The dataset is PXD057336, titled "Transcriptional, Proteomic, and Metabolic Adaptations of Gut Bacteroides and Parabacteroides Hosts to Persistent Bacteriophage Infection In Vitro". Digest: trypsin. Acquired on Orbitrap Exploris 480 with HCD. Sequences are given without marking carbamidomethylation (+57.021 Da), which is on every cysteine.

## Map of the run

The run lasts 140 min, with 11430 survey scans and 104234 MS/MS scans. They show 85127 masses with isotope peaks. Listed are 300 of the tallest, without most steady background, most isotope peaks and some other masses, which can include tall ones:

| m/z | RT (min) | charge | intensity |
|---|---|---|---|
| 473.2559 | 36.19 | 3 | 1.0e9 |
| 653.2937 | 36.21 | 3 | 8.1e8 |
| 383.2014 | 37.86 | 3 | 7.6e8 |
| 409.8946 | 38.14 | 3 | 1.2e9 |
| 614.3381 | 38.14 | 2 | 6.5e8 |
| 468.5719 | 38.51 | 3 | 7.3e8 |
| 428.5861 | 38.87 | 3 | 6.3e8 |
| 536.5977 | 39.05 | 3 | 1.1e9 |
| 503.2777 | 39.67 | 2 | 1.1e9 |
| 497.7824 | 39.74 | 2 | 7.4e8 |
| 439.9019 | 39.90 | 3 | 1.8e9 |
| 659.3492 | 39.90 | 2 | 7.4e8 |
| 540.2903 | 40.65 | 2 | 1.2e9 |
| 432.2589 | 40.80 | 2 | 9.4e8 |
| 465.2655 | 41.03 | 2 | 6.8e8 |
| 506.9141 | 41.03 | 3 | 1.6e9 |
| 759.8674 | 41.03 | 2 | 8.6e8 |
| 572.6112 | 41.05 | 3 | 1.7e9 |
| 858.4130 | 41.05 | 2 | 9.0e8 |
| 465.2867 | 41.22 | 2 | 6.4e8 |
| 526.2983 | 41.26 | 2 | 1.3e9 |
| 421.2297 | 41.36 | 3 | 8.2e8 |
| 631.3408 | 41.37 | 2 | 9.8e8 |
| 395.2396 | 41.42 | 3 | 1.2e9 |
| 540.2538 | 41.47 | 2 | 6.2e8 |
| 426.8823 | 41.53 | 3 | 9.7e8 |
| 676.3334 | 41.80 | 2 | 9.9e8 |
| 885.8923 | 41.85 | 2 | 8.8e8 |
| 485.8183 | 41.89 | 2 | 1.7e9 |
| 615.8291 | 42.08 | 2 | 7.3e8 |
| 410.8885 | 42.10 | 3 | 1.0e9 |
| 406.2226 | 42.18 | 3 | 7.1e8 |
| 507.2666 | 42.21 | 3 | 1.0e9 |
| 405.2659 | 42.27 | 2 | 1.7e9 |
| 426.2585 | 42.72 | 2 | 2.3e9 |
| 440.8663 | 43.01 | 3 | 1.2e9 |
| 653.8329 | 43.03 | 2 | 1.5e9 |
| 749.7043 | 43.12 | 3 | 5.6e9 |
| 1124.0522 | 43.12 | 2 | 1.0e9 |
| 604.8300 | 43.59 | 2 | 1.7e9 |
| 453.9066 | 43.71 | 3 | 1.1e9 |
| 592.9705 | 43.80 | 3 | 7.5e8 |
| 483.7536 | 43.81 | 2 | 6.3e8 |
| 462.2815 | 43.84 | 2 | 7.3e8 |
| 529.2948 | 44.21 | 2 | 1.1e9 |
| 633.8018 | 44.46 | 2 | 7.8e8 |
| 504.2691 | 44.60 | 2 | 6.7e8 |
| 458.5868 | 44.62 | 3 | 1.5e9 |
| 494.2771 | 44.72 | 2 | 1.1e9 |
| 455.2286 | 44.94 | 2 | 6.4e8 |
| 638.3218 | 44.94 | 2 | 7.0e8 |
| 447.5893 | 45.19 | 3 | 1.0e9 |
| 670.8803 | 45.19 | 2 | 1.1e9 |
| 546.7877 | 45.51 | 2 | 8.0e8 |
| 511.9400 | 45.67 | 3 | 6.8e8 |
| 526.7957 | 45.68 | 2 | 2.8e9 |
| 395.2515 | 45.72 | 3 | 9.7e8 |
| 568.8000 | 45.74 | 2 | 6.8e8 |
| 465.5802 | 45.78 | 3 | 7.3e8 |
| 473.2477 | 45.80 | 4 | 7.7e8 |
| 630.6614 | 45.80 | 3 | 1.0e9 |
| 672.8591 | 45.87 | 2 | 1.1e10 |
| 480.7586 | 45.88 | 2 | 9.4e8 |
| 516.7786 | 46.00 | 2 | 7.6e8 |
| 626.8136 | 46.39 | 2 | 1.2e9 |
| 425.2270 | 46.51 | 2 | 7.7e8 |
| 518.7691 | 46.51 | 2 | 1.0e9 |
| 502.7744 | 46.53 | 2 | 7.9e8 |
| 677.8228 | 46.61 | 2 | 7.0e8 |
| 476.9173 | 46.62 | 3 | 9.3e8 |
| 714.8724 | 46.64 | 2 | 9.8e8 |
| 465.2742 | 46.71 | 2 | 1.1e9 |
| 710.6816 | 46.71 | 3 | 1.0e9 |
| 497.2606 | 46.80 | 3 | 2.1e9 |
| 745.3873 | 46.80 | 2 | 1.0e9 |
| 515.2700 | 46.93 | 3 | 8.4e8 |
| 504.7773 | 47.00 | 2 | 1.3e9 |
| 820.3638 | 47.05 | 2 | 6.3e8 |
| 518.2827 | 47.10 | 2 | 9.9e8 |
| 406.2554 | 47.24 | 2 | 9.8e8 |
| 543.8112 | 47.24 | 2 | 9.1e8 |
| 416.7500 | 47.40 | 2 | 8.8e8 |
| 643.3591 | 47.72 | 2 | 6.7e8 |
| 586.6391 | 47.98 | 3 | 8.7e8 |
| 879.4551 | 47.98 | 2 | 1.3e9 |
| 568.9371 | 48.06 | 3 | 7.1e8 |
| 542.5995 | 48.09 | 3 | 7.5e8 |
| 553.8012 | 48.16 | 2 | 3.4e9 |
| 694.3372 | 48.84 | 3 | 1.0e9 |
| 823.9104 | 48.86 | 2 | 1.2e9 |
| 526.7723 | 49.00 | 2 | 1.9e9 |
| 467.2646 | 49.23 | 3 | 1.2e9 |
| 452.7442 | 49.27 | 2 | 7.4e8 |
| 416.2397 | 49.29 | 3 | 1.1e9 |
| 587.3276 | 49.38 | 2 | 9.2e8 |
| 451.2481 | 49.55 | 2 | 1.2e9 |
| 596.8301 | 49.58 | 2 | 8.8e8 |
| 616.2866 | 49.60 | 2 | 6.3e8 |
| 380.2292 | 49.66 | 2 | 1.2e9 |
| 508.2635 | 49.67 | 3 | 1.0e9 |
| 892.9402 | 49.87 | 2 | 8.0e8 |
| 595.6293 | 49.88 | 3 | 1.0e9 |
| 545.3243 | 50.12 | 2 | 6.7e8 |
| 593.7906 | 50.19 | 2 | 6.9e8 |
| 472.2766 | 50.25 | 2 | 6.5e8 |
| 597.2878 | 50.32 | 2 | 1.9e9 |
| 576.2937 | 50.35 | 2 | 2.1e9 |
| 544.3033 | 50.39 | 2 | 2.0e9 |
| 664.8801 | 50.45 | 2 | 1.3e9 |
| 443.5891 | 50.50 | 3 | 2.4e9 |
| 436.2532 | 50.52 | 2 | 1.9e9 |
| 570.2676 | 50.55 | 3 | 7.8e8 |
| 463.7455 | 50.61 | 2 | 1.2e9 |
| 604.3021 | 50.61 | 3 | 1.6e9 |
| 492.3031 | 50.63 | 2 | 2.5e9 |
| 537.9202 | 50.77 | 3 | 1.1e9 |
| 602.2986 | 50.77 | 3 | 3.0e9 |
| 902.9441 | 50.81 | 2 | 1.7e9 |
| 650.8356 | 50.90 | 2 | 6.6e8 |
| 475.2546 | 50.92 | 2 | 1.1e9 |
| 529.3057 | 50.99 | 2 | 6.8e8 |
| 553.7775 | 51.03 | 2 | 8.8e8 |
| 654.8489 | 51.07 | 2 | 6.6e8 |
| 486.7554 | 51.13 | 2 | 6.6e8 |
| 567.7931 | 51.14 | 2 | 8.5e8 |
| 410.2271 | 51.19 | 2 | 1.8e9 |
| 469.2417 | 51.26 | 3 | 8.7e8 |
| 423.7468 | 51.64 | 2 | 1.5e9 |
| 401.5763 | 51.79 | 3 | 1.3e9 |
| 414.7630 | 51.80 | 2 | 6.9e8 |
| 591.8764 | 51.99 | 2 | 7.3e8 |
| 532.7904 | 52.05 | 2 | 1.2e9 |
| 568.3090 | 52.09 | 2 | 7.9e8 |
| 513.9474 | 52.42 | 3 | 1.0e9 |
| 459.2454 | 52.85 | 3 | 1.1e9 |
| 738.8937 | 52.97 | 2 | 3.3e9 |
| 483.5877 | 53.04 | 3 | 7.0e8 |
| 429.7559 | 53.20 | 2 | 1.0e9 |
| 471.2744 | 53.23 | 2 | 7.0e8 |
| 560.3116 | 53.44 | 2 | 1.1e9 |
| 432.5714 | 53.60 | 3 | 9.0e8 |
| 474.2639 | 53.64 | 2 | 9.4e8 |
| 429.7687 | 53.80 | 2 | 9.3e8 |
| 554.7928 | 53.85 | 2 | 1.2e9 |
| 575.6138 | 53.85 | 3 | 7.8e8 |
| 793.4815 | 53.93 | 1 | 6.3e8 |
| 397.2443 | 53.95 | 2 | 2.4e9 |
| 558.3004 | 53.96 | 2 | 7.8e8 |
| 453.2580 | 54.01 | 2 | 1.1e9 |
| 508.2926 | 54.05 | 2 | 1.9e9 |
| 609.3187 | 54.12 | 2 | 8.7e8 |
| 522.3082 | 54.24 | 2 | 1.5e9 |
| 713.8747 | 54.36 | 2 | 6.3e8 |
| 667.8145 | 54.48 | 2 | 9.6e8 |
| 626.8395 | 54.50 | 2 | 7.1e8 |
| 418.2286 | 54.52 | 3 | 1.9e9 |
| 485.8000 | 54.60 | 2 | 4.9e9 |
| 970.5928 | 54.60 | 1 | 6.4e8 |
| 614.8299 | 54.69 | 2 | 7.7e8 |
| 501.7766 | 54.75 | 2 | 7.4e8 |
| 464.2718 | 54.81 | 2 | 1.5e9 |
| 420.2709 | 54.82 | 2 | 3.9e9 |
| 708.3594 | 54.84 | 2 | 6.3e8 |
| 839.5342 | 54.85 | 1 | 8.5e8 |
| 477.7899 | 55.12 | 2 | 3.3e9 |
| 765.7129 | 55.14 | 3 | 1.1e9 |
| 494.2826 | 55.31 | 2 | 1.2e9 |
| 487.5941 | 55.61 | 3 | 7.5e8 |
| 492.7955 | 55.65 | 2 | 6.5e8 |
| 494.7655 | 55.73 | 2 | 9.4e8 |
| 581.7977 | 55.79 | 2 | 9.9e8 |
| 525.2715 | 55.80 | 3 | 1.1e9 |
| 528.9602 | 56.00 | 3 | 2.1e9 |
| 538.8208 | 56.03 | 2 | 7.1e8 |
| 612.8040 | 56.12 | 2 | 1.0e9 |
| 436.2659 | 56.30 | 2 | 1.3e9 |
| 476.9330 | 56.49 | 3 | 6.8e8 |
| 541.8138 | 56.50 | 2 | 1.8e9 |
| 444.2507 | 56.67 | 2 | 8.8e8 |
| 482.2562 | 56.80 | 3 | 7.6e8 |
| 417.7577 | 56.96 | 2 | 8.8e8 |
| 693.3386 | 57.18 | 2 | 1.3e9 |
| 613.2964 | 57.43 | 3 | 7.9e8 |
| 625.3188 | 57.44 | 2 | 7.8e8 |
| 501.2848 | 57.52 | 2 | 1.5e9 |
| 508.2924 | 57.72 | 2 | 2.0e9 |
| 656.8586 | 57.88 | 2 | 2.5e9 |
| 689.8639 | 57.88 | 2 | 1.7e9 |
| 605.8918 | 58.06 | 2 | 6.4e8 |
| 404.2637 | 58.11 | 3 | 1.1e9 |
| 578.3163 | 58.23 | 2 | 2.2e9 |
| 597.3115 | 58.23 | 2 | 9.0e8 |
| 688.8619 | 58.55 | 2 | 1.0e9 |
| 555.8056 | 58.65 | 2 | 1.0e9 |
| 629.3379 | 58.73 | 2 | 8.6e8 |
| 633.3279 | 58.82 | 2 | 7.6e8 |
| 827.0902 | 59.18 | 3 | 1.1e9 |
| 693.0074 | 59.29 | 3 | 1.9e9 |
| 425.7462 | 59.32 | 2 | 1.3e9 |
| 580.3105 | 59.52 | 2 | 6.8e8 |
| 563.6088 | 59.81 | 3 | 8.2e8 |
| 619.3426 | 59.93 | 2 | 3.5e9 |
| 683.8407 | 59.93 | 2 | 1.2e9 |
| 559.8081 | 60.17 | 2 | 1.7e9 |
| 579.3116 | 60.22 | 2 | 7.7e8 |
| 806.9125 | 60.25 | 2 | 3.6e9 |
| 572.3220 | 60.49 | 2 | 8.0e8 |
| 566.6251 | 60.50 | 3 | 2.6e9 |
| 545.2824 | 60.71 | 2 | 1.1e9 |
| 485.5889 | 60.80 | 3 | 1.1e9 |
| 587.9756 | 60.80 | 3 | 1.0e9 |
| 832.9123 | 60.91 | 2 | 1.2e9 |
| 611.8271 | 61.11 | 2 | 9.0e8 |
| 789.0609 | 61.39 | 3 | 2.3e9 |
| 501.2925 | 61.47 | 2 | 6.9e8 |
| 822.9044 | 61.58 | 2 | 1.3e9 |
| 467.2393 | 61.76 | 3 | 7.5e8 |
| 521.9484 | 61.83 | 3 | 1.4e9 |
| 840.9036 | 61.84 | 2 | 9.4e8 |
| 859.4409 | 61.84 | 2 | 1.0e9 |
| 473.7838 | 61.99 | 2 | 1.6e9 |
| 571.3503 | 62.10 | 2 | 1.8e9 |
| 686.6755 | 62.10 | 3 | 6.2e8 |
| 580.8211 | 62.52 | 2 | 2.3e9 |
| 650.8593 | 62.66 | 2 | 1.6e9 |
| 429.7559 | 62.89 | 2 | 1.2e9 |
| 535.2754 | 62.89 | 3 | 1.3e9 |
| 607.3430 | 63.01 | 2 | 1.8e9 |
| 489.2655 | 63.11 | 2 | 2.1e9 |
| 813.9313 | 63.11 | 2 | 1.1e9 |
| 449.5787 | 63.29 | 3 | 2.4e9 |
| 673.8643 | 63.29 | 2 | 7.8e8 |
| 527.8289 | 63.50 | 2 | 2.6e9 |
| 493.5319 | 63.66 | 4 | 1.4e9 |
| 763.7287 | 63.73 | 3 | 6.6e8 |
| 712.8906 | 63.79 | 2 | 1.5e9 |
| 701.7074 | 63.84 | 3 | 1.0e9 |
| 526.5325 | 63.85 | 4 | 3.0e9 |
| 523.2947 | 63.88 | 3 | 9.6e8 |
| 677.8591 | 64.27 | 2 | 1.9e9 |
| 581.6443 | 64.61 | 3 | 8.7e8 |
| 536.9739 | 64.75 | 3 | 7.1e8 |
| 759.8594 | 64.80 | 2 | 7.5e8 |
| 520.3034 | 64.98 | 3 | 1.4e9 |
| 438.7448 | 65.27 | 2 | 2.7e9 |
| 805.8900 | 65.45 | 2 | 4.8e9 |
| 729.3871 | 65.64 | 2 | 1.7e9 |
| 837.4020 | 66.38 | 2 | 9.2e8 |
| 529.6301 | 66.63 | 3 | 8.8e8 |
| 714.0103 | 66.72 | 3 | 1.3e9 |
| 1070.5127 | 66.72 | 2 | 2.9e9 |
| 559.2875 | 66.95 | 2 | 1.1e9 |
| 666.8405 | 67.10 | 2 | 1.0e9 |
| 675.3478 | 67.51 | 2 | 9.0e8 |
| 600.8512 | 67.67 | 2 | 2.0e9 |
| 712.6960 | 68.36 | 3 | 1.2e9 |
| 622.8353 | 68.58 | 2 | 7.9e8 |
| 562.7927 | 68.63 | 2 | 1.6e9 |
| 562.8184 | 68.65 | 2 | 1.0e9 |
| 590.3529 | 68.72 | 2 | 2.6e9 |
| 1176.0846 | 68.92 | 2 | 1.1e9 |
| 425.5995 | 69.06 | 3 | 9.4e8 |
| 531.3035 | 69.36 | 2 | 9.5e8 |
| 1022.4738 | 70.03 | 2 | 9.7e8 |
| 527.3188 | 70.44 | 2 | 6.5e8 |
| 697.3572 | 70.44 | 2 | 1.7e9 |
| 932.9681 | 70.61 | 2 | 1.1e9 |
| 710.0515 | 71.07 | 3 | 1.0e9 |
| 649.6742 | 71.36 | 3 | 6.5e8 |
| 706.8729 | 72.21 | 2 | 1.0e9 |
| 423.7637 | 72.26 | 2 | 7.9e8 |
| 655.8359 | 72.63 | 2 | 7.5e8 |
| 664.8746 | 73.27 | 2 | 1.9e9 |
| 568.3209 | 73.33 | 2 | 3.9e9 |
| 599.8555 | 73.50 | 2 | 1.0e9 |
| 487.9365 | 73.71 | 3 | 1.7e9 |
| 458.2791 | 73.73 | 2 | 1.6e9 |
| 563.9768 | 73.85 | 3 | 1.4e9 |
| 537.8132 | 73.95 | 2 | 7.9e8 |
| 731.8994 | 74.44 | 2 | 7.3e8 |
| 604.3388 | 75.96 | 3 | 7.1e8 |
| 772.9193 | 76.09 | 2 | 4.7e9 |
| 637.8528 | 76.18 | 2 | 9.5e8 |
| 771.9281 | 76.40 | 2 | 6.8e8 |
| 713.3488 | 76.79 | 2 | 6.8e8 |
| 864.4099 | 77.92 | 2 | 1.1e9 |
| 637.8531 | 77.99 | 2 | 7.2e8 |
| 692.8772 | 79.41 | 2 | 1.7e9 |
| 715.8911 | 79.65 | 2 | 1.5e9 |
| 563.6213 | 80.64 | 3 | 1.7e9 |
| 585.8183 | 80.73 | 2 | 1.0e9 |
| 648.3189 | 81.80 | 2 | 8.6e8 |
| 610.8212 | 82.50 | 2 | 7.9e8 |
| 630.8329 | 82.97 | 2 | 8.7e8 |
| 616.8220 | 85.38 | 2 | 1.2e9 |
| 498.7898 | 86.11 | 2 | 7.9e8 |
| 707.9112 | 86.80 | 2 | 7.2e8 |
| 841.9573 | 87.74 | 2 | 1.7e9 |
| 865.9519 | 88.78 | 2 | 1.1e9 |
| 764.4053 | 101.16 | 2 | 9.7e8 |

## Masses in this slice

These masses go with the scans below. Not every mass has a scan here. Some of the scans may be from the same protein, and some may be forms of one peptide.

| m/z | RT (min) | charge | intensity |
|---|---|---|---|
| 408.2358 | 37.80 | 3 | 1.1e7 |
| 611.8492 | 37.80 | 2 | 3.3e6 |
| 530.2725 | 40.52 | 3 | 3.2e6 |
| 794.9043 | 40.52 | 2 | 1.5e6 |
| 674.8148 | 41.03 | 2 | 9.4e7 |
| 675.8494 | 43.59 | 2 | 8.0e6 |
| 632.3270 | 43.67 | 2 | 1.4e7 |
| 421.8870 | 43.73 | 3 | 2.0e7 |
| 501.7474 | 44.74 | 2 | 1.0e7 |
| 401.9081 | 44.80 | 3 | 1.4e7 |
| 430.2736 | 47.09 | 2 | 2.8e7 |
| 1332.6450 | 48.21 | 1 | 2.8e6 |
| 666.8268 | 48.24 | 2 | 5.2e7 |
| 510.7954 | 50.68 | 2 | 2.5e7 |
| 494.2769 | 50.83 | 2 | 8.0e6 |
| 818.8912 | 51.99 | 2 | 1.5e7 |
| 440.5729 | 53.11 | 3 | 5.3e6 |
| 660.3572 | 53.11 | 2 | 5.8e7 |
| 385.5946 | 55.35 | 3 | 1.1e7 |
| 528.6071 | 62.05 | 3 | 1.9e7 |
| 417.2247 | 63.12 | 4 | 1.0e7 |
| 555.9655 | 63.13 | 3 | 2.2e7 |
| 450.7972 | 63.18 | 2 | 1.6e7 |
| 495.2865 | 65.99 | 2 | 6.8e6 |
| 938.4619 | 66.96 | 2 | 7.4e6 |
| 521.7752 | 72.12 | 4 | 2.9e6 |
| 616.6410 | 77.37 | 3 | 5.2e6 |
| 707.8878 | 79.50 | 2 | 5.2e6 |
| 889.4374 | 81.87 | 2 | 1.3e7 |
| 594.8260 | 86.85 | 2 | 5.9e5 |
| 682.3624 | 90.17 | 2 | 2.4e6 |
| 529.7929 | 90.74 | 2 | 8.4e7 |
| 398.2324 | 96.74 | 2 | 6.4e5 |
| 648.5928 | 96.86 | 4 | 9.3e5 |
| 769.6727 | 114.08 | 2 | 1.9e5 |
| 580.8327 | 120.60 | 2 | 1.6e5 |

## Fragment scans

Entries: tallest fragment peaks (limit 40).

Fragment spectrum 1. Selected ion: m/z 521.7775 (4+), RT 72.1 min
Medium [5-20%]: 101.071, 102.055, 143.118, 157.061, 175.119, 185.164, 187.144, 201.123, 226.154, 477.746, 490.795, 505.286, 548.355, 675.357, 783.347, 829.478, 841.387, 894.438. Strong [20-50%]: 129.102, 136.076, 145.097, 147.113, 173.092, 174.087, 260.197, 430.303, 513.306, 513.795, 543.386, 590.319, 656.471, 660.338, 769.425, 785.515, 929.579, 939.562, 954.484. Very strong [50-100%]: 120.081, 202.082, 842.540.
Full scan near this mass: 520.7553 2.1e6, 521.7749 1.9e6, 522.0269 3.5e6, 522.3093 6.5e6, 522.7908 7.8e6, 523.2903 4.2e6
Peak identities: 175.12 -> y1 | 954.48 -> y8 | 477.75 -> y8(2+) | 590.32 -> y10(2+) | 173.09 -> b2 | 145.10 -> a2 | 102.06 -> E immonium | 136.08 -> Y immonium
Leading candidate: TAEVYLIDPKPVDIHSMR
Match confidence: low
Apparently also in the isolation window: NSGEILGIIK (2+, m/z 522.31): 147.11 -> y1 | 202.08 -> b2 | 260.20 -> y2 | 430.30 -> y4 | 543.39 -> y5 | 656.47 -> y6 | 785.52 -> y7 | 842.54 -> y8

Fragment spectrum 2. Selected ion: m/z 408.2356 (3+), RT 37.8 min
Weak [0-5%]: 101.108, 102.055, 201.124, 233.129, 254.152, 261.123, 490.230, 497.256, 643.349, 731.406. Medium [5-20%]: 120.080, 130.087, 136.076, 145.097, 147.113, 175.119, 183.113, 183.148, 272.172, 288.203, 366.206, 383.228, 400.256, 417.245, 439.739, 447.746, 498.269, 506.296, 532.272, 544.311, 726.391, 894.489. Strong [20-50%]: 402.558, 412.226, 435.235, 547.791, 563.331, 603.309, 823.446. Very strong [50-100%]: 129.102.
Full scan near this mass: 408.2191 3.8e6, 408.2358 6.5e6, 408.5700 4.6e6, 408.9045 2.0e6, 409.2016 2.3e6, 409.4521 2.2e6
Peak identities: 175.12 -> y1 | 272.17 -> y2 | 435.24 -> y3 | 563.33 -> y4 | 726.39 -> y5 | 823.45 -> y6 | 412.23 -> y6(2+) | 894.49 -> y7 | 447.75 -> y7(2+) | 498.27 -> y8(2+) | 400.26 -> b4 | 383.23 -> b4-17 | 643.35 -> b6-17 | 101.11 -> a1 | 402.56 -> p-17(3+) | 183.11 -> VT-18 internal | 201.12 -> VT internal | 233.13 -> PY-28 internal | 261.12 -> PY internal | 136.08 -> Y immonium
Leading candidate: KVTAPYKYPR
Match confidence: high
Apparently also in the isolation window: KTDFKADEIR (3+, m/z 408.22): 288.20 -> y2 | 417.25 -> y3 | 532.27 -> y4 | 603.31 -> y5 | 731.41 -> y6

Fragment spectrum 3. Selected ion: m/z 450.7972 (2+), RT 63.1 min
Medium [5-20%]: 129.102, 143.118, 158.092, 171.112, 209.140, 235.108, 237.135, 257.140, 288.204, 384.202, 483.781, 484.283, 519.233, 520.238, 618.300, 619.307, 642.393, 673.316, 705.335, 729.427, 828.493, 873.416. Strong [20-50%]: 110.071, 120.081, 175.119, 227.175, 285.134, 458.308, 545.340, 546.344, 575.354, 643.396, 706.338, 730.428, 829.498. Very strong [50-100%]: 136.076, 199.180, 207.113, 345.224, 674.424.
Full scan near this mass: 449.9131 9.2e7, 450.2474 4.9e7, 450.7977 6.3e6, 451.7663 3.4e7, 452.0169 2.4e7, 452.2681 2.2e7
Peak identities: 175.12 -> y1 | 288.20 -> y2 | 575.35 -> y5 | 674.42 -> y6 | 227.18 -> b2 | 158.09 -> y1-17 | 199.18 -> a2
Leading candidate: IIVTSVLR
Match confidence: medium
Apparently also in the isolation window: AYFHVSPSIGIR (3+, m/z 449.58): 235.11 -> b2 | 345.22 -> y3 | 458.31 -> y4 | 519.23 -> b4 | 545.34 -> y5 | 618.30 -> b5 | 642.39 -> y6 | 705.34 -> b6 | 729.43 -> y7 | 828.49 -> y8

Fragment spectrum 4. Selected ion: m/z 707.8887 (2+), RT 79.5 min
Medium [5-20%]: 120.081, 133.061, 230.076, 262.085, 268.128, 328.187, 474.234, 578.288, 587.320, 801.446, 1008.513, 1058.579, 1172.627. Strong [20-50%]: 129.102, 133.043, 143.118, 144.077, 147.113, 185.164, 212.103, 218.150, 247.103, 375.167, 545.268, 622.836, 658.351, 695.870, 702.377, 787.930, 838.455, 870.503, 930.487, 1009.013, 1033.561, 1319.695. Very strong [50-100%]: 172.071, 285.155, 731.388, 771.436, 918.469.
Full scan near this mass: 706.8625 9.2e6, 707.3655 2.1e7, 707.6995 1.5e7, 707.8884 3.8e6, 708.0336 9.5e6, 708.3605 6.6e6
Peak identities: 658.35 -> y6 | 771.44 -> y7 | 1033.56 -> y9 | 622.84 -> y11(2+) | 545.27 -> b5 | 870.50 -> b8 | 143.12 -> a2 | 375.17 -> PNY internal | 474.23 -> PNYV internal | 587.32 -> PNYVL internal
Leading candidate: GIPNYVLISPEGR
Match confidence: high
Apparently also in the isolation window: NGLCTIAAFNKEVNEQLAK (3+, m/z 707.37): 147.11 -> y1 | 172.07 -> b2 | 218.15 -> y2 | 285.16 -> b3 | 702.38 -> y6 | 801.45 -> y7 | 930.49 -> y8 | 1058.58 -> y9 | 1172.63 -> y10 | 1319.70 -> y11

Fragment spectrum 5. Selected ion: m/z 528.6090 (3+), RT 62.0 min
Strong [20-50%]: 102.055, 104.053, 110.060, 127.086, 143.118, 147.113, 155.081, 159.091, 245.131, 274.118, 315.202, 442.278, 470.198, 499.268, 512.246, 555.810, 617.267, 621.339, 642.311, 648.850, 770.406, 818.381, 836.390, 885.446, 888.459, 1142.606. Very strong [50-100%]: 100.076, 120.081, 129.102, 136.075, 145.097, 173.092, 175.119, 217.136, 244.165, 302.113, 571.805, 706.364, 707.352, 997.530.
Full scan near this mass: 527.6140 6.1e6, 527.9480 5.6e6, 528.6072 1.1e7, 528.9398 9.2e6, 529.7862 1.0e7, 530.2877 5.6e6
Peak identities: 147.11 -> y1 | 244.17 -> y2 | 315.20 -> y3 | 642.31 -> y6 | 770.41 -> y7 | 997.53 -> y9 | 499.27 -> y9(2+) | 555.81 -> y10(2+) | 648.85 -> y11(2+) | 706.36 -> y12(2+) | 173.09 -> b2 | 129.10 -> y1-18 | 155.08 -> b2-18 | 145.10 -> a2 | 159.09 -> W immonium
Leading candidate: ATDWINLKDPDAPK
Match confidence: high

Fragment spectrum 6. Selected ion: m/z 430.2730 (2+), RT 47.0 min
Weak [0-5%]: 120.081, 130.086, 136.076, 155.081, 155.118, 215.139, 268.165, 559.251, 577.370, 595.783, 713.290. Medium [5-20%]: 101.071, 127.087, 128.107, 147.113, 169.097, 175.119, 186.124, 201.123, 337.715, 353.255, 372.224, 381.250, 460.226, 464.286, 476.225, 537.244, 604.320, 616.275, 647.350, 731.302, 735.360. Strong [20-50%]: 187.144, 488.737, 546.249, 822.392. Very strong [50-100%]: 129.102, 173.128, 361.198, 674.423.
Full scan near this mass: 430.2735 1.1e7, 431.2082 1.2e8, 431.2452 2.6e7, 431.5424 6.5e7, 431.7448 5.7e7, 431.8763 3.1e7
Peak identities: 147.11 -> y1 | 464.29 -> y4 | 577.37 -> y5 | 674.42 -> y6 | 337.72 -> y6(2+) | 186.12 -> b2 | 129.10 -> y1-18 | 130.09 -> y1-17 | 169.10 -> b2-17 | 120.08 -> F immonium
Leading candidate: GKPLGLFK
Match confidence: fairly high
Runners-up: GKPIGLFK [very low]
I/L variants: identical fragment masses.

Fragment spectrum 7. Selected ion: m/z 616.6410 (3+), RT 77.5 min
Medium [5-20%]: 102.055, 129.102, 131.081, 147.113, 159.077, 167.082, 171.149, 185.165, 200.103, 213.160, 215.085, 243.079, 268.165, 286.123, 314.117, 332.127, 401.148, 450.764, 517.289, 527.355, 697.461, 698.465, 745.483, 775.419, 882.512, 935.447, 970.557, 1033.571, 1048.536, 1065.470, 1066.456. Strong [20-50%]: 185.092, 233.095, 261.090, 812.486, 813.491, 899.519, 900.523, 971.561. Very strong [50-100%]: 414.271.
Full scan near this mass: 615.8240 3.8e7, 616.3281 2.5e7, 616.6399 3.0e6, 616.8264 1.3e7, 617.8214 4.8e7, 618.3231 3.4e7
Peak identities: 147.11 -> y1 | 1065.47 -> y9 | 213.16 -> b2 | 129.10 -> y1-18 | 185.17 -> a2 | 102.06 -> E immonium
Leading candidate: LVSVGPEVAEGFDDFHK at M+2
Match confidence: low

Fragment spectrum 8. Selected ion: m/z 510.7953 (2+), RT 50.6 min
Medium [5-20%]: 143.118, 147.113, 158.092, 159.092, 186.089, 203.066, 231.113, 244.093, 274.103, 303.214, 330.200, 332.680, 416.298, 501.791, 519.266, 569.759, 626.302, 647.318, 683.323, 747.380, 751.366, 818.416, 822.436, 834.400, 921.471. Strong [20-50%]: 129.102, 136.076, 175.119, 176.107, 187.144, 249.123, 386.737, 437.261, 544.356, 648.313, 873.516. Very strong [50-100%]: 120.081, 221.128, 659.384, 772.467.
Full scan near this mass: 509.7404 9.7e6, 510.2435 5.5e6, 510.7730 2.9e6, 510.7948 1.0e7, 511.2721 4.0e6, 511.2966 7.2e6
Peak identities: 175.12 -> y1 | 303.21 -> y2 | 416.30 -> y3 | 544.36 -> y4 | 659.38 -> y5 | 772.47 -> y6 | 386.74 -> y6(2+) | 873.52 -> y7 | 437.26 -> y7(2+) | 249.12 -> b2 | 158.09 -> y1-17 | 231.11 -> b2-18 | 221.13 -> a2 | 501.79 -> p-18(2+) | 244.09 -> DQ internal | 120.08 -> F immonium
Leading candidate: FTIDQLKR
Match confidence: high

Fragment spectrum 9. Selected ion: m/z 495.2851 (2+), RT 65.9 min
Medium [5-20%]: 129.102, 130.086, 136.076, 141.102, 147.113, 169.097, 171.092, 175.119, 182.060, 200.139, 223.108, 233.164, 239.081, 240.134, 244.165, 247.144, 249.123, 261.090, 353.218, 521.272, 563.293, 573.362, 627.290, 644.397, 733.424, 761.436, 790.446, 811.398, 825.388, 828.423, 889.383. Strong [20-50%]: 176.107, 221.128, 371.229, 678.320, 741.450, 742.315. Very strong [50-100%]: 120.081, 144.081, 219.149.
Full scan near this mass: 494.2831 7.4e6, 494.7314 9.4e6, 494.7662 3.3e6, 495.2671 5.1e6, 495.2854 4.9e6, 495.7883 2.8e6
Peak identities: 147.11 -> y1 | 573.36 -> y5 | 644.40 -> y6 | 741.45 -> y7 | 371.23 -> y7(2+) | 249.12 -> b2 | 129.10 -> y1-18 | 130.09 -> y1-17 | 221.13 -> a2 | 240.13 -> PAA internal | 353.22 -> PAAI internal | 120.08 -> F immonium
Leading candidate: FTPAAILEK
Match confidence: high

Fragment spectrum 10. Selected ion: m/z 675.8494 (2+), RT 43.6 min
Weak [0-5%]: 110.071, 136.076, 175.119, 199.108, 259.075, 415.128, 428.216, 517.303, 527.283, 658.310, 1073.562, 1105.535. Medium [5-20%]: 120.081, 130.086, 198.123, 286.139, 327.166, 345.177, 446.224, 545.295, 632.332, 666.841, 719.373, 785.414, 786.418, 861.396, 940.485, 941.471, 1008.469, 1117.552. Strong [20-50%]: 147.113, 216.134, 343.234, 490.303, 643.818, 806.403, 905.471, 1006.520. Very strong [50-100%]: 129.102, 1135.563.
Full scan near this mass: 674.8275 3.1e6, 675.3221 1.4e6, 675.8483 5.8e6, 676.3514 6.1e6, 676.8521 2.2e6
Peak identities: 147.11 -> y1 | 343.23 -> y3 | 490.30 -> y4 | 719.37 -> y6 | 806.40 -> y7 | 905.47 -> y8 | 1006.52 -> y9 | 1135.56 -> y10 | 216.13 -> b2 | 345.18 -> b3 | 446.22 -> b4 | 545.30 -> b5 | 861.40 -> b8 | 1008.47 -> b9 | 129.10 -> y1-18 | 130.09 -> y1-17 | 1117.55 -> y10-18 | 198.12 -> b2-18 | 199.11 -> b2-17 | 327.17 -> b3-18 | 428.22 -> b4-18 | 527.28 -> b5-18 | 666.84 -> p-18(2+) | 120.08 -> F immonium
Leading candidate: SKETVSNDFPVK
Match confidence: high

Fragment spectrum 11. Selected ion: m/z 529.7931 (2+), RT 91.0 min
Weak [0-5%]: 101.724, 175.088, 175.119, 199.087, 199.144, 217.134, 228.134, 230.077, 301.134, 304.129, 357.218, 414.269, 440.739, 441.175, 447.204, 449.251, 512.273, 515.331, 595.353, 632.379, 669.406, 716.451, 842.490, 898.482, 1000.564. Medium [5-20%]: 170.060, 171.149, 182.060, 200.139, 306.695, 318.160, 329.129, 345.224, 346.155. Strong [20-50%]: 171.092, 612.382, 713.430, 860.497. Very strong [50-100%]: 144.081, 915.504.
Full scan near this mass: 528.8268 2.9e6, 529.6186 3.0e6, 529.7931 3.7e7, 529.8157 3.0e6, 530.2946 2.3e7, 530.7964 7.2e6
Peak identities: no ion series assigned
Leading candidate: no reliable match

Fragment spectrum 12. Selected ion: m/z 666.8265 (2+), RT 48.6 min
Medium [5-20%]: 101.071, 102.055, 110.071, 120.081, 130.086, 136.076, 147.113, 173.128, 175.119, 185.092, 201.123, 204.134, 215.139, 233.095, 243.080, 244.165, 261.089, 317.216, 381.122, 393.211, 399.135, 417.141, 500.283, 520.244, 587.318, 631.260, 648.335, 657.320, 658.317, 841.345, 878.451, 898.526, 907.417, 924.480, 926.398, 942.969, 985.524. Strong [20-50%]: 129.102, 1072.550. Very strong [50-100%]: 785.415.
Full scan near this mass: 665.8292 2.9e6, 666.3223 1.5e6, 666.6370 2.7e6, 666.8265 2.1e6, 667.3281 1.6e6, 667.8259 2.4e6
Peak identities: 147.11 -> y1 | 500.28 -> y5 | 587.32 -> y6 | 785.42 -> y8 | 393.21 -> y8(2+) | 985.52 -> y10 | 1072.55 -> y11 | 261.09 -> b2 | 129.10 -> y1-18 | 130.09 -> y1-17 | 243.08 -> b2-18 | 417.14 -> b4-18 | 102.06 -> a1 | 233.10 -> a2 | 658.32 -> p-17(2+) | 173.13 -> SL-28 internal | 185.09 -> SP internal | 201.12 -> SL internal
Leading candidate: EMSSLPTSPAANK
Match confidence: high

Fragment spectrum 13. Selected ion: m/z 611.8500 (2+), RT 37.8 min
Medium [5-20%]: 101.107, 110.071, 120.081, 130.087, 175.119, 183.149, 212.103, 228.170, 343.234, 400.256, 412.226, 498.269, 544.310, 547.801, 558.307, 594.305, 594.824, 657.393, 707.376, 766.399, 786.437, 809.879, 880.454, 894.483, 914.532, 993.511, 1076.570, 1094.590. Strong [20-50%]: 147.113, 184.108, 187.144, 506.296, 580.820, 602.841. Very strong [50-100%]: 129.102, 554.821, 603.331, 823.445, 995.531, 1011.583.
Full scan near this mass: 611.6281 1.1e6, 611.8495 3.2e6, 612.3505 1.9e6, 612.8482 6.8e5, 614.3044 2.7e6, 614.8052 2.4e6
Same neutral mass as scan 2, in a different charge state and at about the same time. The peaks in common include that scan's b4, y1, y6, y6(2+), y7 and y8(2+).
Peak identities: 175.12 -> y1 | 823.45 -> y6 | 412.23 -> y6(2+) | 894.48 -> y7 | 995.53 -> y8 | 498.27 -> y8(2+) | 1094.59 -> y9 | 547.80 -> y9(2+) | 228.17 -> b2 | 400.26 -> b4 | 101.11 -> a1 | 602.84 -> p-18(2+)
Leading candidate: KVTAPYKYPR
Match confidence: high

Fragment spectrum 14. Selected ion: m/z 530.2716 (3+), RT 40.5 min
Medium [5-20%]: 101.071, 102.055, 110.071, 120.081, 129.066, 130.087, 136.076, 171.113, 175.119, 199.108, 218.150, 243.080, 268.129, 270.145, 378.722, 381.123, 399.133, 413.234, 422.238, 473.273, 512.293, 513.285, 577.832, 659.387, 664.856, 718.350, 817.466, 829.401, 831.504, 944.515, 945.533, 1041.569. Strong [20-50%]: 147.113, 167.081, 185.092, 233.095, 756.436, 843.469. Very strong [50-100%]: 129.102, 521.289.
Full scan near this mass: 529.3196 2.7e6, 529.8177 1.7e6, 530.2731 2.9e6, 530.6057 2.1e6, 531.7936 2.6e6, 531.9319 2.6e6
Against scan 12, this peptide measures about 256.15 Da heavier. Shared peaks include scan 12's y1. Moved by the same mass, divided by the ion's charge: scan 12's y5 to 756.44 (y7 here), y6 to 843.47 (y8 here), y8 to 1041.57 (y10 here), y8(2+) to 521.29 (y10(2+) here).
Peak identities: 147.11 -> y1 | 659.39 -> y6 | 756.44 -> y7 | 378.72 -> y7(2+) | 843.47 -> y8 | 422.24 -> y8(2+) | 944.52 -> y9 | 1041.57 -> y10 | 521.29 -> y10(2+) | 577.83 -> y11(2+) | 664.86 -> y13(2+) | 129.10 -> y1-18 | 130.09 -> y1-17 | 413.23 -> y8-18(2+) | 243.08 -> b2-18 | 102.06 -> a1 | 233.10 -> a2 | 167.08 -> SP-18 internal | 171.11 -> PT-28 internal | 185.09 -> SP internal | 199.11 -> PT internal | 101.07 -> Q immonium
Leading candidate: EMSSLPTSPAANKQK
Match confidence: high

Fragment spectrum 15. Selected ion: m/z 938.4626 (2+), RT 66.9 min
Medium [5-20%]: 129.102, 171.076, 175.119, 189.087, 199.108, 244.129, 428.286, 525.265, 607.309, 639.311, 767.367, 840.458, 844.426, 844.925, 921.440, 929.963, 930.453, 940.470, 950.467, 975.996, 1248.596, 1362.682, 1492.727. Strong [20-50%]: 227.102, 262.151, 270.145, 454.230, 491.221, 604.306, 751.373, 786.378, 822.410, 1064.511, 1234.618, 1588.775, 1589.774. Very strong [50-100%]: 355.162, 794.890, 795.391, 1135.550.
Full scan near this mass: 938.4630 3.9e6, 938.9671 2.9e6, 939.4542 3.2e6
Peak identities: 175.12 -> y1 | 262.15 -> y2 | 491.22 -> y4 | 604.31 -> y5 | 751.37 -> y6 | 822.41 -> y7 | 950.47 -> y8 | 1064.51 -> y9 | 1135.55 -> y10 | 1234.62 -> y11 | 1362.68 -> y12 | 1588.78 -> y14 | 794.89 -> y14(2+) | 844.43 -> y15(2+) | 189.09 -> b2 | 786.38 -> y14-17(2+) | 171.08 -> b2-18 | 270.15 -> b3-18 | 795.39 -> b8-17 | 199.11 -> PE-28 internal | 227.10 -> PE internal | 355.16 -> PEQ internal | 454.23 -> VPEQ internal | 525.27 -> PEQVA internal | 639.31 -> PEQVAN internal | 844.93 -> y15(2+) iso1 | 1589.77 -> y14 iso1
Leading candidate: STVPEQVANQAFINDSR
Match confidence: high

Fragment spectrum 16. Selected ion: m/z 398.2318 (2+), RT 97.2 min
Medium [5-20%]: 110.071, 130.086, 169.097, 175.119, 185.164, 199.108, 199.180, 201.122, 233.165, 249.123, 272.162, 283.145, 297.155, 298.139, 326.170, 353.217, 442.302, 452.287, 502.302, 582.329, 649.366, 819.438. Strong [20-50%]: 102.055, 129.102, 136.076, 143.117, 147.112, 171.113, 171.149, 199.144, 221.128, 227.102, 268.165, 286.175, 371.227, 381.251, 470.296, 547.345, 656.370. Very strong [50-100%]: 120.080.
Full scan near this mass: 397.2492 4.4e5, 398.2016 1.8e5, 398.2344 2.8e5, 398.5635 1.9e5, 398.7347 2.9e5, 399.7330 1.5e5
Peak identities: no ion series assigned
Leading candidate: no peptide assigned

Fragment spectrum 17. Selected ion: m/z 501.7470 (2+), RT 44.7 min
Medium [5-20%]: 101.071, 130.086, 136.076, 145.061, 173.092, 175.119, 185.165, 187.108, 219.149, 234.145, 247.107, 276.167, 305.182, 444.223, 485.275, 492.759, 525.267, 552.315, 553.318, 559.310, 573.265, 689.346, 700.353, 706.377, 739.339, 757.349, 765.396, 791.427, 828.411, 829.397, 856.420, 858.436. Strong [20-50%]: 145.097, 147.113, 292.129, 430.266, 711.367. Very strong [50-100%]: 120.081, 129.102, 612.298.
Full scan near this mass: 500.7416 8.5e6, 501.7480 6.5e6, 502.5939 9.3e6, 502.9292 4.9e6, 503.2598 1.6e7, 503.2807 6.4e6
Peak identities: 147.11 -> y1 | 234.15 -> y2 | 305.18 -> y3 | 525.27 -> y5 | 612.30 -> y6 | 711.37 -> y7 | 858.44 -> y8 | 145.06 -> b2 | 292.13 -> b3 | 129.10 -> y1-18 | 130.09 -> y1-17 | 187.11 -> VS internal | 120.08 -> F immonium | 136.08 -> Y immonium
Leading candidate: SGFVSGYASK
Match confidence: high

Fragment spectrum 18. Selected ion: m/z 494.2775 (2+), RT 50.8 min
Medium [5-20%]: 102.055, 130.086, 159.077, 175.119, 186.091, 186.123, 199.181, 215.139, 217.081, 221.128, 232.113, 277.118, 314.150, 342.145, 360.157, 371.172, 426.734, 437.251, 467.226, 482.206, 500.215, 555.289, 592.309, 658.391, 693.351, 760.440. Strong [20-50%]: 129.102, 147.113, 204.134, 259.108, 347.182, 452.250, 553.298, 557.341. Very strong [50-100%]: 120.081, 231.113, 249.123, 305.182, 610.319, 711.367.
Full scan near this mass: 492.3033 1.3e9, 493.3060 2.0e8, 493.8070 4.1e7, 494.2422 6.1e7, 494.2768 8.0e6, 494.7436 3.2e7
Peak identities: 175.12 -> y1 | 557.34 -> y5 | 658.39 -> y6 | 217.08 -> b2
Leading candidate: TDITPAITR
Match confidence: medium
Apparently also in the isolation window: EFTGTFTGK (2+, m/z 494.24): 147.11 -> y1 | 204.13 -> y2 | 277.12 -> b2 | 305.18 -> y3 | 452.25 -> y4 | 553.30 -> y5 | 610.32 -> y6 | 711.37 -> y7

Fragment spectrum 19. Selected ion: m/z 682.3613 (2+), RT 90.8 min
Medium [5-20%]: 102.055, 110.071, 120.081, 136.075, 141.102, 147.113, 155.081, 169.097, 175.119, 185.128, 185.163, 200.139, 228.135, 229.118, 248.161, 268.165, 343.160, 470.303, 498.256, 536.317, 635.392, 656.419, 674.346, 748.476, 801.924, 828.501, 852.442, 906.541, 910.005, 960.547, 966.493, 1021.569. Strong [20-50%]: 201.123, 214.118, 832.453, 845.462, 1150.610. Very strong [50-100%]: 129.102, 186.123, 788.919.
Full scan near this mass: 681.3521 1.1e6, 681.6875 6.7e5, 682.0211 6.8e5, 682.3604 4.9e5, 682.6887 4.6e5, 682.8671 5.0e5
Peak identities: 175.12 -> y1 | 536.32 -> y4 | 635.39 -> y5 | 748.48 -> y6 | 906.54 -> y8 | 1021.57 -> y9 | 1150.61 -> y10 | 214.12 -> b2 | 343.16 -> b3 | 186.12 -> a2 | 102.06 -> E immonium | 120.08 -> F immonium
Leading candidate: NVEDGTLVTLFR
Match confidence: high

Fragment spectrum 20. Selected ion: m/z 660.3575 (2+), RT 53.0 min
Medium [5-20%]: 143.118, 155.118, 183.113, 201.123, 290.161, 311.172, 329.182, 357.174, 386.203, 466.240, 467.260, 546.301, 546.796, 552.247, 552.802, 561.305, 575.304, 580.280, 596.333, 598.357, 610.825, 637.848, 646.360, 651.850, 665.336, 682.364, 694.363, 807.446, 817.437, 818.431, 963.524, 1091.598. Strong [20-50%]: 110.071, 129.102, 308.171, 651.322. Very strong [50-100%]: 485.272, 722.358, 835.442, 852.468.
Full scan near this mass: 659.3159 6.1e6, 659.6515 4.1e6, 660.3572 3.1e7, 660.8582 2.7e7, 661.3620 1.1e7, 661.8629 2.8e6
Peak identities: 580.28 -> y5 | 651.32 -> y6 | 722.36 -> y7 | 835.44 -> y8 | 963.52 -> y9 | 598.36 -> b5 | 129.10 -> y1-18 | 817.44 -> y8-18 | 651.85 -> p-17(2+)
Leading candidate: ERAKLAAQSAM[+15.9949]K
Match confidence: fairly high

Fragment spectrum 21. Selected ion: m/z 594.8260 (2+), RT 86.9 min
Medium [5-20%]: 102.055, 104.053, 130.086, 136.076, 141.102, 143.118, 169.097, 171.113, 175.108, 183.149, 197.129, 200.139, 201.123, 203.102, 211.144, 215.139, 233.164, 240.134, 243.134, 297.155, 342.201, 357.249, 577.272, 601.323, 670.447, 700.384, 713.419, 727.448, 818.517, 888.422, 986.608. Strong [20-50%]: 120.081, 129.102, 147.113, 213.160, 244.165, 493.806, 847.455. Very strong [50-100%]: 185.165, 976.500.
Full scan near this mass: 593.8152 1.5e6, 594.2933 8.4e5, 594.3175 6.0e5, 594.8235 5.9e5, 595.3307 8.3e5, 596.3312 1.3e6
Peak identities: 147.11 -> y1 | 244.17 -> y2 | 357.25 -> y3 | 601.32 -> y5 | 700.38 -> y6 | 847.46 -> y7 | 976.50 -> y8 | 213.16 -> b2 | 342.20 -> b3 | 129.10 -> y1-18 | 130.09 -> y1-17 | 185.17 -> a2 | 183.15 -> LP-28 internal | 211.14 -> LP internal | 215.14 -> IE-28 internal | 243.13 -> IE internal | 102.06 -> E immonium | 120.08 -> F immonium
Leading candidate: VIEFVDELPK
Match confidence: fairly high

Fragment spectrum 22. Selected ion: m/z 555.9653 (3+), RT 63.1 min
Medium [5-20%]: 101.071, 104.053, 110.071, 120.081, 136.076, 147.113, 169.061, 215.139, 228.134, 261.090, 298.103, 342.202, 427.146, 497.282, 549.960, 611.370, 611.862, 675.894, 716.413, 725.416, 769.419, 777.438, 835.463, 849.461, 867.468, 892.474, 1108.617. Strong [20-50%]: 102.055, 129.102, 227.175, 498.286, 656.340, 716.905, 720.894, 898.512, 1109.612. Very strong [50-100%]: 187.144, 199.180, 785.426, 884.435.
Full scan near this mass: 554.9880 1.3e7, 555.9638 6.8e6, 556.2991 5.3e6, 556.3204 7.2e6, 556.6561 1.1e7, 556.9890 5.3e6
Peak identities: 147.11 -> y1 | 497.28 -> y4 | 867.47 -> y7 | 498.29 -> y8(2+) | 611.37 -> y10(2+) | 675.89 -> y11(2+) | 129.10 -> y1-18 | 849.46 -> y7-18 | 169.06 -> b2-18 | 298.10 -> b3-18 | 427.15 -> b4-18 | 102.06 -> a1 | 549.96 -> p-18(3+) | 101.07 -> Q immonium | 110.07 -> H immonium
Leading candidate: EGEELIKELQNHVK
Match confidence: fairly high

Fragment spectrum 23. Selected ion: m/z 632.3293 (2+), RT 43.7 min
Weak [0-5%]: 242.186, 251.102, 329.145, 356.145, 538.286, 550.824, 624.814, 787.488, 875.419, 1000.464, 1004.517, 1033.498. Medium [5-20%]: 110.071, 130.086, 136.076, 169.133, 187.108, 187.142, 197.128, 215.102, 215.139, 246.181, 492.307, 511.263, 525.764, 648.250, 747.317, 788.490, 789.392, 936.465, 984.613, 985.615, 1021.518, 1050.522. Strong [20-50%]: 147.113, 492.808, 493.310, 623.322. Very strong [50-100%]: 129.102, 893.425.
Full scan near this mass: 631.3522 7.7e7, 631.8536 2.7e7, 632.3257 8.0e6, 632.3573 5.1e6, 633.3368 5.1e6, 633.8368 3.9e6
Peak identities: 147.11 -> y1 | 246.18 -> y2 | 538.29 -> y4 | 893.43 -> y7 | 1021.52 -> y8 | 511.26 -> y8(2+) | 129.10 -> y1-18 | 130.09 -> y1-17 | 875.42 -> y7-18 | 1000.46 -> b8-18 | 215.14 -> a2 | 623.32 -> p-18(2+) | 356.15 -> PEE internal | 648.25 -> PEEYE internal | 747.32 -> PEEYEV internal | 136.08 -> Y immonium
Leading candidate: ELKPEEYEVK
Match confidence: high

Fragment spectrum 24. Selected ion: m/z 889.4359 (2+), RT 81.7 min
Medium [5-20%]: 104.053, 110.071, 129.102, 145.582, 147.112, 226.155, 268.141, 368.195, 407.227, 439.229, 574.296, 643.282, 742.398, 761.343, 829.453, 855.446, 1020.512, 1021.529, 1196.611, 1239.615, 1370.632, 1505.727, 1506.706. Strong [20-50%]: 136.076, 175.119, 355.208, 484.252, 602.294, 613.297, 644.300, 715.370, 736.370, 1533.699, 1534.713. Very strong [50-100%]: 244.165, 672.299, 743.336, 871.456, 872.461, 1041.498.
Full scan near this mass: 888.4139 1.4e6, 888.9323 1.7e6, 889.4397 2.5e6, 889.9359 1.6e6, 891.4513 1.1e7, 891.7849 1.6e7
Peak identities: 147.11 -> y1 | 129.10 -> y1-18
Leading candidate: FLSQTSFTSQEDFIK
Match confidence: low

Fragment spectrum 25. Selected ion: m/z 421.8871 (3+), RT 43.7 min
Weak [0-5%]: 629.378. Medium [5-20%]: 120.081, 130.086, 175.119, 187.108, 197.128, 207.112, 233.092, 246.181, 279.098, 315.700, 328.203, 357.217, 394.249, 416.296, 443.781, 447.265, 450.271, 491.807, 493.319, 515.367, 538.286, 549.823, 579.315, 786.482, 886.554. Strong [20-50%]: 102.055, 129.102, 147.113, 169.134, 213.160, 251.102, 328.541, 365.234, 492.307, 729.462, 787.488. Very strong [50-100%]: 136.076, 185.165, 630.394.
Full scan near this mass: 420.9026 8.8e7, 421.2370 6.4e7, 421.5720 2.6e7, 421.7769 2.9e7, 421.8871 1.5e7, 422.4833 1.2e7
Same neutral mass as scan 23, at another charge and at about the same time. Recurring here: that scan's y1, y2 and y4.
Peak identities: 147.11 -> y1 | 246.18 -> y2 | 538.29 -> y4 | 129.10 -> y1-18 | 130.09 -> y1-17 | 357.22 -> y3-18 | 450.27 -> b4-18 | 579.32 -> b5-18 | 102.06 -> a1 | 136.08 -> Y immonium
Leading candidate: ELKPEEYEVK
Match confidence: fairly high

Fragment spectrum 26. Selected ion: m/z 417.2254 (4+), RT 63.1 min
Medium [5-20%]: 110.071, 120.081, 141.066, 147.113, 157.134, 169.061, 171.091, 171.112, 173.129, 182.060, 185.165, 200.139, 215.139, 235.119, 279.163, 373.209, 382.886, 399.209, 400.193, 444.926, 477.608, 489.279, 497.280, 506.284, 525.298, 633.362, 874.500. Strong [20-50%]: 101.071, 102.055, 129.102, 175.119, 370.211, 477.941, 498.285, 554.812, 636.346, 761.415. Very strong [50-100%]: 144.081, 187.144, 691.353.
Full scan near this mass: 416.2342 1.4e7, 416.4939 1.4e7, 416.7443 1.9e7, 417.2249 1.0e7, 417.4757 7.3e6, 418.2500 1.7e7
Same neutral mass as scan 22, in a different charge state and at about the same time. The peaks in common include scan 22's y1, y4 and y8(2+).
Peak identities: 147.11 -> y1 | 497.28 -> y4 | 498.29 -> y8(2+) | 129.10 -> y1-18 | 489.28 -> y8-18(2+) | 169.06 -> b2-18 | 102.06 -> a1 | 101.07 -> Q immonium | 110.07 -> H immonium
Leading candidate: EGEELIKELQNHVK
Match confidence: low

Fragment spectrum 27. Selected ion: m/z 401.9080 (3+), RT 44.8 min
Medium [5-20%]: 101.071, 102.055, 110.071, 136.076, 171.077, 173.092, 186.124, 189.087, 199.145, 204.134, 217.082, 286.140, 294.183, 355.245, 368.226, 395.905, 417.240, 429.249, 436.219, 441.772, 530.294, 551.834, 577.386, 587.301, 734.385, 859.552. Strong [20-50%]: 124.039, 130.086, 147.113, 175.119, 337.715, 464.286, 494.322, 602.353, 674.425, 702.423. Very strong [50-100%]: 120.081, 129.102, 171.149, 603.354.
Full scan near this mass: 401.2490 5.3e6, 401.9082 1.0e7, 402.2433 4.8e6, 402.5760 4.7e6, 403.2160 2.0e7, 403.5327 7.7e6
Compared with scan 6, this peptide measures about 344.17 Da heavier. Recurring here: scan 6's y1, y4, y6 and y6(2+). Moved by the same mass: that scan's b2 to 530.29 (b5 here).
Peak identities: 147.11 -> y1 | 294.18 -> y2 | 204.13 -> y3(2+) | 464.29 -> y4 | 674.43 -> y6 | 337.72 -> y6(2+) | 494.32 -> y9(2+) | 551.83 -> y10(2+) | 368.23 -> y10(3+) | 217.08 -> b2 | 173.09 -> b3(2+) | 530.29 -> b5 | 129.10 -> y1-18 | 130.09 -> y1-17 | 189.09 -> a2 | 395.91 -> p-18(3+) | 429.25 -> DKGK internal | 120.08 -> F immonium
Leading candidate: TDKGKPLGLFK
Match confidence: high

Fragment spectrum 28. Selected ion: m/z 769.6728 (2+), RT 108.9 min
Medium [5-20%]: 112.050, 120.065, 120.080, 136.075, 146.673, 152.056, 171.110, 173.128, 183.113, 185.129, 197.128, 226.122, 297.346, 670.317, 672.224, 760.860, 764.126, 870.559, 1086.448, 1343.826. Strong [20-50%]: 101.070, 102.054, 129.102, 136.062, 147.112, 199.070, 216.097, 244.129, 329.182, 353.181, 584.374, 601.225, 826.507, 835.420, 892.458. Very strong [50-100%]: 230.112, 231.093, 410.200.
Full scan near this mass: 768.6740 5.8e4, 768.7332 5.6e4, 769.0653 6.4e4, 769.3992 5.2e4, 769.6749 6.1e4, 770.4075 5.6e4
Peak identities: no ion series assigned
Leading candidate: no peptide assigned

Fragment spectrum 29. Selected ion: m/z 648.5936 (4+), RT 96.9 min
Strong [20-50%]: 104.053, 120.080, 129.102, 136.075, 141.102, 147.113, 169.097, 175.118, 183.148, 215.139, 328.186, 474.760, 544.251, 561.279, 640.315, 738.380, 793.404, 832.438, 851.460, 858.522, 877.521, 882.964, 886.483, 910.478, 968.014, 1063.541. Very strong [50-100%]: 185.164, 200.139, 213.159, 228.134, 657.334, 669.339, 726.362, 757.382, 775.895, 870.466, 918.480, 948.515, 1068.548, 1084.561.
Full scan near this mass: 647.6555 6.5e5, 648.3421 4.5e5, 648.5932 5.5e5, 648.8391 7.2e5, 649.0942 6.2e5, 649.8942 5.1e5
Peak identities: no ion series assigned
Leading candidate: unassigned

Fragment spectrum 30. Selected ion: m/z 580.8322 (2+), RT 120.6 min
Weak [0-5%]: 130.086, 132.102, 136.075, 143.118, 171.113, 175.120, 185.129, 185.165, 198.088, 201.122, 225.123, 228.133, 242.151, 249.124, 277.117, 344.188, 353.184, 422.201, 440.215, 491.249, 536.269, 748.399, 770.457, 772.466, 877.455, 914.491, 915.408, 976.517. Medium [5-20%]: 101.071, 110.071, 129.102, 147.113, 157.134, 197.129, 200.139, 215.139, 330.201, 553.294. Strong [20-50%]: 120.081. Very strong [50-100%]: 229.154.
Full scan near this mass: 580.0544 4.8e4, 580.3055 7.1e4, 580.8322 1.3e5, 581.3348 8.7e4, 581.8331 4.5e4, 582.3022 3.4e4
Peak identities: 132.10 -> y1 | 229.15 -> y2 | 330.20 -> y3 | 772.47 -> y7-18 | 225.12 -> b2-18 | 353.18 -> b3-18 | 440.22 -> b4-18 | 553.29 -> b5-18 | 914.49 -> b8-18 | 215.14 -> a2 | 201.12 -> SL internal | 242.15 -> LQ internal | 249.12 -> FT internal | 101.07 -> Q immonium | 120.08 -> F immonium
Leading candidate: ELQSLLFTPL
Match confidence: fairly high

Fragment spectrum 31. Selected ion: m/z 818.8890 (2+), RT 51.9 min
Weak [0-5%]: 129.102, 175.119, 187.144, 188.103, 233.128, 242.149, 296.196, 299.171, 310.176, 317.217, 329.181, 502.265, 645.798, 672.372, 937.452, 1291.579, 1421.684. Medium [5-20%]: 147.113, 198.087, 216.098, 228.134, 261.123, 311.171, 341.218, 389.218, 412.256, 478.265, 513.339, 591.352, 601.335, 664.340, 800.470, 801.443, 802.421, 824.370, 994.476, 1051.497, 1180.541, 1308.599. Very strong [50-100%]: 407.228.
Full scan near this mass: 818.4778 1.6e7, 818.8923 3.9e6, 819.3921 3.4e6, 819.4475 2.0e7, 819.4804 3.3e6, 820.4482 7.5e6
Peak identities: 175.12 -> y1 | 664.34 -> y5 | 824.37 -> y6 | 937.45 -> y7 | 994.48 -> y8 | 1051.50 -> y9 | 1180.54 -> y10 | 1308.60 -> y11 | 1421.68 -> y12 | 216.10 -> b2 | 329.18 -> b3 | 1291.58 -> y11-17 | 645.80 -> y11-18(2+) | 198.09 -> b2-18 | 311.17 -> b3-18 | 188.10 -> a2 | 228.13 -> GGI internal
Leading candidate: NTIQEGGICPQTYR
Match confidence: high

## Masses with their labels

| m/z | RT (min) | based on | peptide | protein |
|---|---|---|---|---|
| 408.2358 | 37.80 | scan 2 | KVTAPYKYPR | Acetyl-CoA synthetase (A0A3E4KXC3) |
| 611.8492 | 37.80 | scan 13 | KVTAPYKYPR | Acetyl-CoA synthetase (A0A3E4KXC3) |
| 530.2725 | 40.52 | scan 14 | EMSSLPTSPAANKQK | DUF5018 domain-containing protein (A0A6N2X7M4) |
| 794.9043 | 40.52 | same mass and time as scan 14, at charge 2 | EMSSLPTSPAANKQK | DUF5018 domain-containing protein (A0A6N2X7M4) |
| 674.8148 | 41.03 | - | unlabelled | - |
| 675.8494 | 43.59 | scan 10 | SKETVSNDFPVK | DUF5018 domain-containing protein (A0A6N2X7M4) |
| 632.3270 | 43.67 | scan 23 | ELKPEEYEVK | cobB |
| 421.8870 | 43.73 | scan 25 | ELKPEEYEVK | cobB |
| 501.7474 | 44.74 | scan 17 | SGFVSGYASK | Substrate import-associated zinc metallohydrolase lipoprotein (A0AAQ0RSU8) |
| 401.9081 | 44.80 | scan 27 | TDKGKPLGLFK | Acetyl-CoA synthetase (A0A3E4KXC3) |
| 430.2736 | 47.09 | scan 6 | GKPLGLFK | Acetyl-CoA synthetase (A0A3E4KXC3) |
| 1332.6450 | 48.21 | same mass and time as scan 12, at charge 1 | EMSSLPTSPAANK | DUF5018 domain-containing protein (A0A6N2X7M4) |
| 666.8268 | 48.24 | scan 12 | EMSSLPTSPAANK | DUF5018 domain-containing protein (A0A6N2X7M4) |
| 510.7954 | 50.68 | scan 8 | FTIDQLKR | DUF5018 domain-containing protein (A0A6N2X7M4) |
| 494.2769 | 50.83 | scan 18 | TDITPAITR (uncertain) | LruC domain-containing protein (A0A412P1K0), if the peptide is right |
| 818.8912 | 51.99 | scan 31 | NTIQEGGICPQTYR | LruC domain-containing protein (A0A412P1K0) |
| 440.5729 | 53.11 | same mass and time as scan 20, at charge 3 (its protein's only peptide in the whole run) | ERAKLAAQSAM[+15.9949]K | RagB/SusD family nutrient uptake outer membrane protein (A0A7J5PYM5) (rests on one peptide) |
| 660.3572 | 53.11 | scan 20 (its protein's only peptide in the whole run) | ERAKLAAQSAM[+15.9949]K | RagB/SusD family nutrient uptake outer membrane protein (A0A7J5PYM5) (rests on one peptide) |
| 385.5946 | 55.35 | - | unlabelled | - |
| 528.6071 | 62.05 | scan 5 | ATDWINLKDPDAPK | Substrate import-associated zinc metallohydrolase lipoprotein (A0AAQ0RSU8) |
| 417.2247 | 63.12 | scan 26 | EGEELIKELQNHVK (uncertain) | Acetyl-CoA synthetase (A0A3E4KXC3), if the peptide is right |
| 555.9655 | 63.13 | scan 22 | EGEELIKELQNHVK | Acetyl-CoA synthetase (A0A3E4KXC3) |
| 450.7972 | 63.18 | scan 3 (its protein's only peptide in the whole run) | IIVTSVLR (uncertain) | Uncharacterized protein (A0AAQ0RTC0), if the peptide is right (rests on one peptide) |
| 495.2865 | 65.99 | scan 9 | FTPAAILEK | Acetyl-CoA synthetase (A0A3E4KXC3) |
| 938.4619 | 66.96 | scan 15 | STVPEQVANQAFINDSR | AhpC/TSA family protein (A0A4Q5HC51) |
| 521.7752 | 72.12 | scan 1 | TAEVYLIDPKPVDIHSMR (uncertain) | cobB, if the peptide is right |
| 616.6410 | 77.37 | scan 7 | LVSVGPEVAEGFDDFHK at M+2 (only a guess) | Acetyl-CoA synthetase (A0A3E4KXC3), if the peptide is right |
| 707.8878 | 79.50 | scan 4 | GIPNYVLISPEGR | AhpC/TSA family protein (A0A4Q5HC51) |
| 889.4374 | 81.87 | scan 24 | FLSQTSFTSQEDFIK (uncertain) | Acetyl-CoA synthetase (A0A3E4KXC3), if the peptide is right |
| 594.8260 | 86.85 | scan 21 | VIEFVDELPK | Acetyl-CoA synthetase (A0A3E4KXC3) |
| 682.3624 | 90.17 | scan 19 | NVEDGTLVTLFR | AhpC/TSA family protein (A0A4Q5HC51) |
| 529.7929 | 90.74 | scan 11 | unlabelled | - |
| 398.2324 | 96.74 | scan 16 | unlabelled | - |
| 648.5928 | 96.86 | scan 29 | unlabelled | - |
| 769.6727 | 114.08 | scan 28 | unlabelled | - |
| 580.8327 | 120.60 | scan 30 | ELQSLLFTPL | cobB |

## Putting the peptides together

- Scans 2, 6, 9, 13, 21, 22 and 27: 6 peptides of Acetyl-CoA synthetase (DWX27_22210, A0A3E4KXC3, Bacteroides intestinalis). These scans cover residues 273-281, 396-406 and 501-534 of its 551 residues. Scans 7, 24 and 26 may belong here too.
- Scans 4, 15 and 19: 3 peptides of AhpC/TSA family protein (EAJ06_18175, A0A4Q5HC51, Bacteroides intestinalis). These scans cover residues 31-42, 115-131 and 354-366 of its 519 residues.
- Scans 5 and 17: 2 peptides of Substrate import-associated zinc metallohydrolase lipoprotein (DWX27_11290, A0AAQ0RSU8, Bacteroides intestinalis). These scans cover residues 204-227 of its 309 residues.
- Scans 8, 10, 12 and 14: 4 peptides of DUF5018 domain-containing protein (BILFYP9_04338, A0A6N2X7M4, Bacteroides intestinalis). These scans cover residues 53-60, 145-159 and 299-310 of its 466 residues.
- Scans 23, 25 and 30: 2 peptides of NAD-dependent protein deacylase (cobB, A0A415NDM1, Bacteroides intestinalis). These scans cover residues 125-134 and 226-235 of its 235 residues. Scan 1 may belong here too.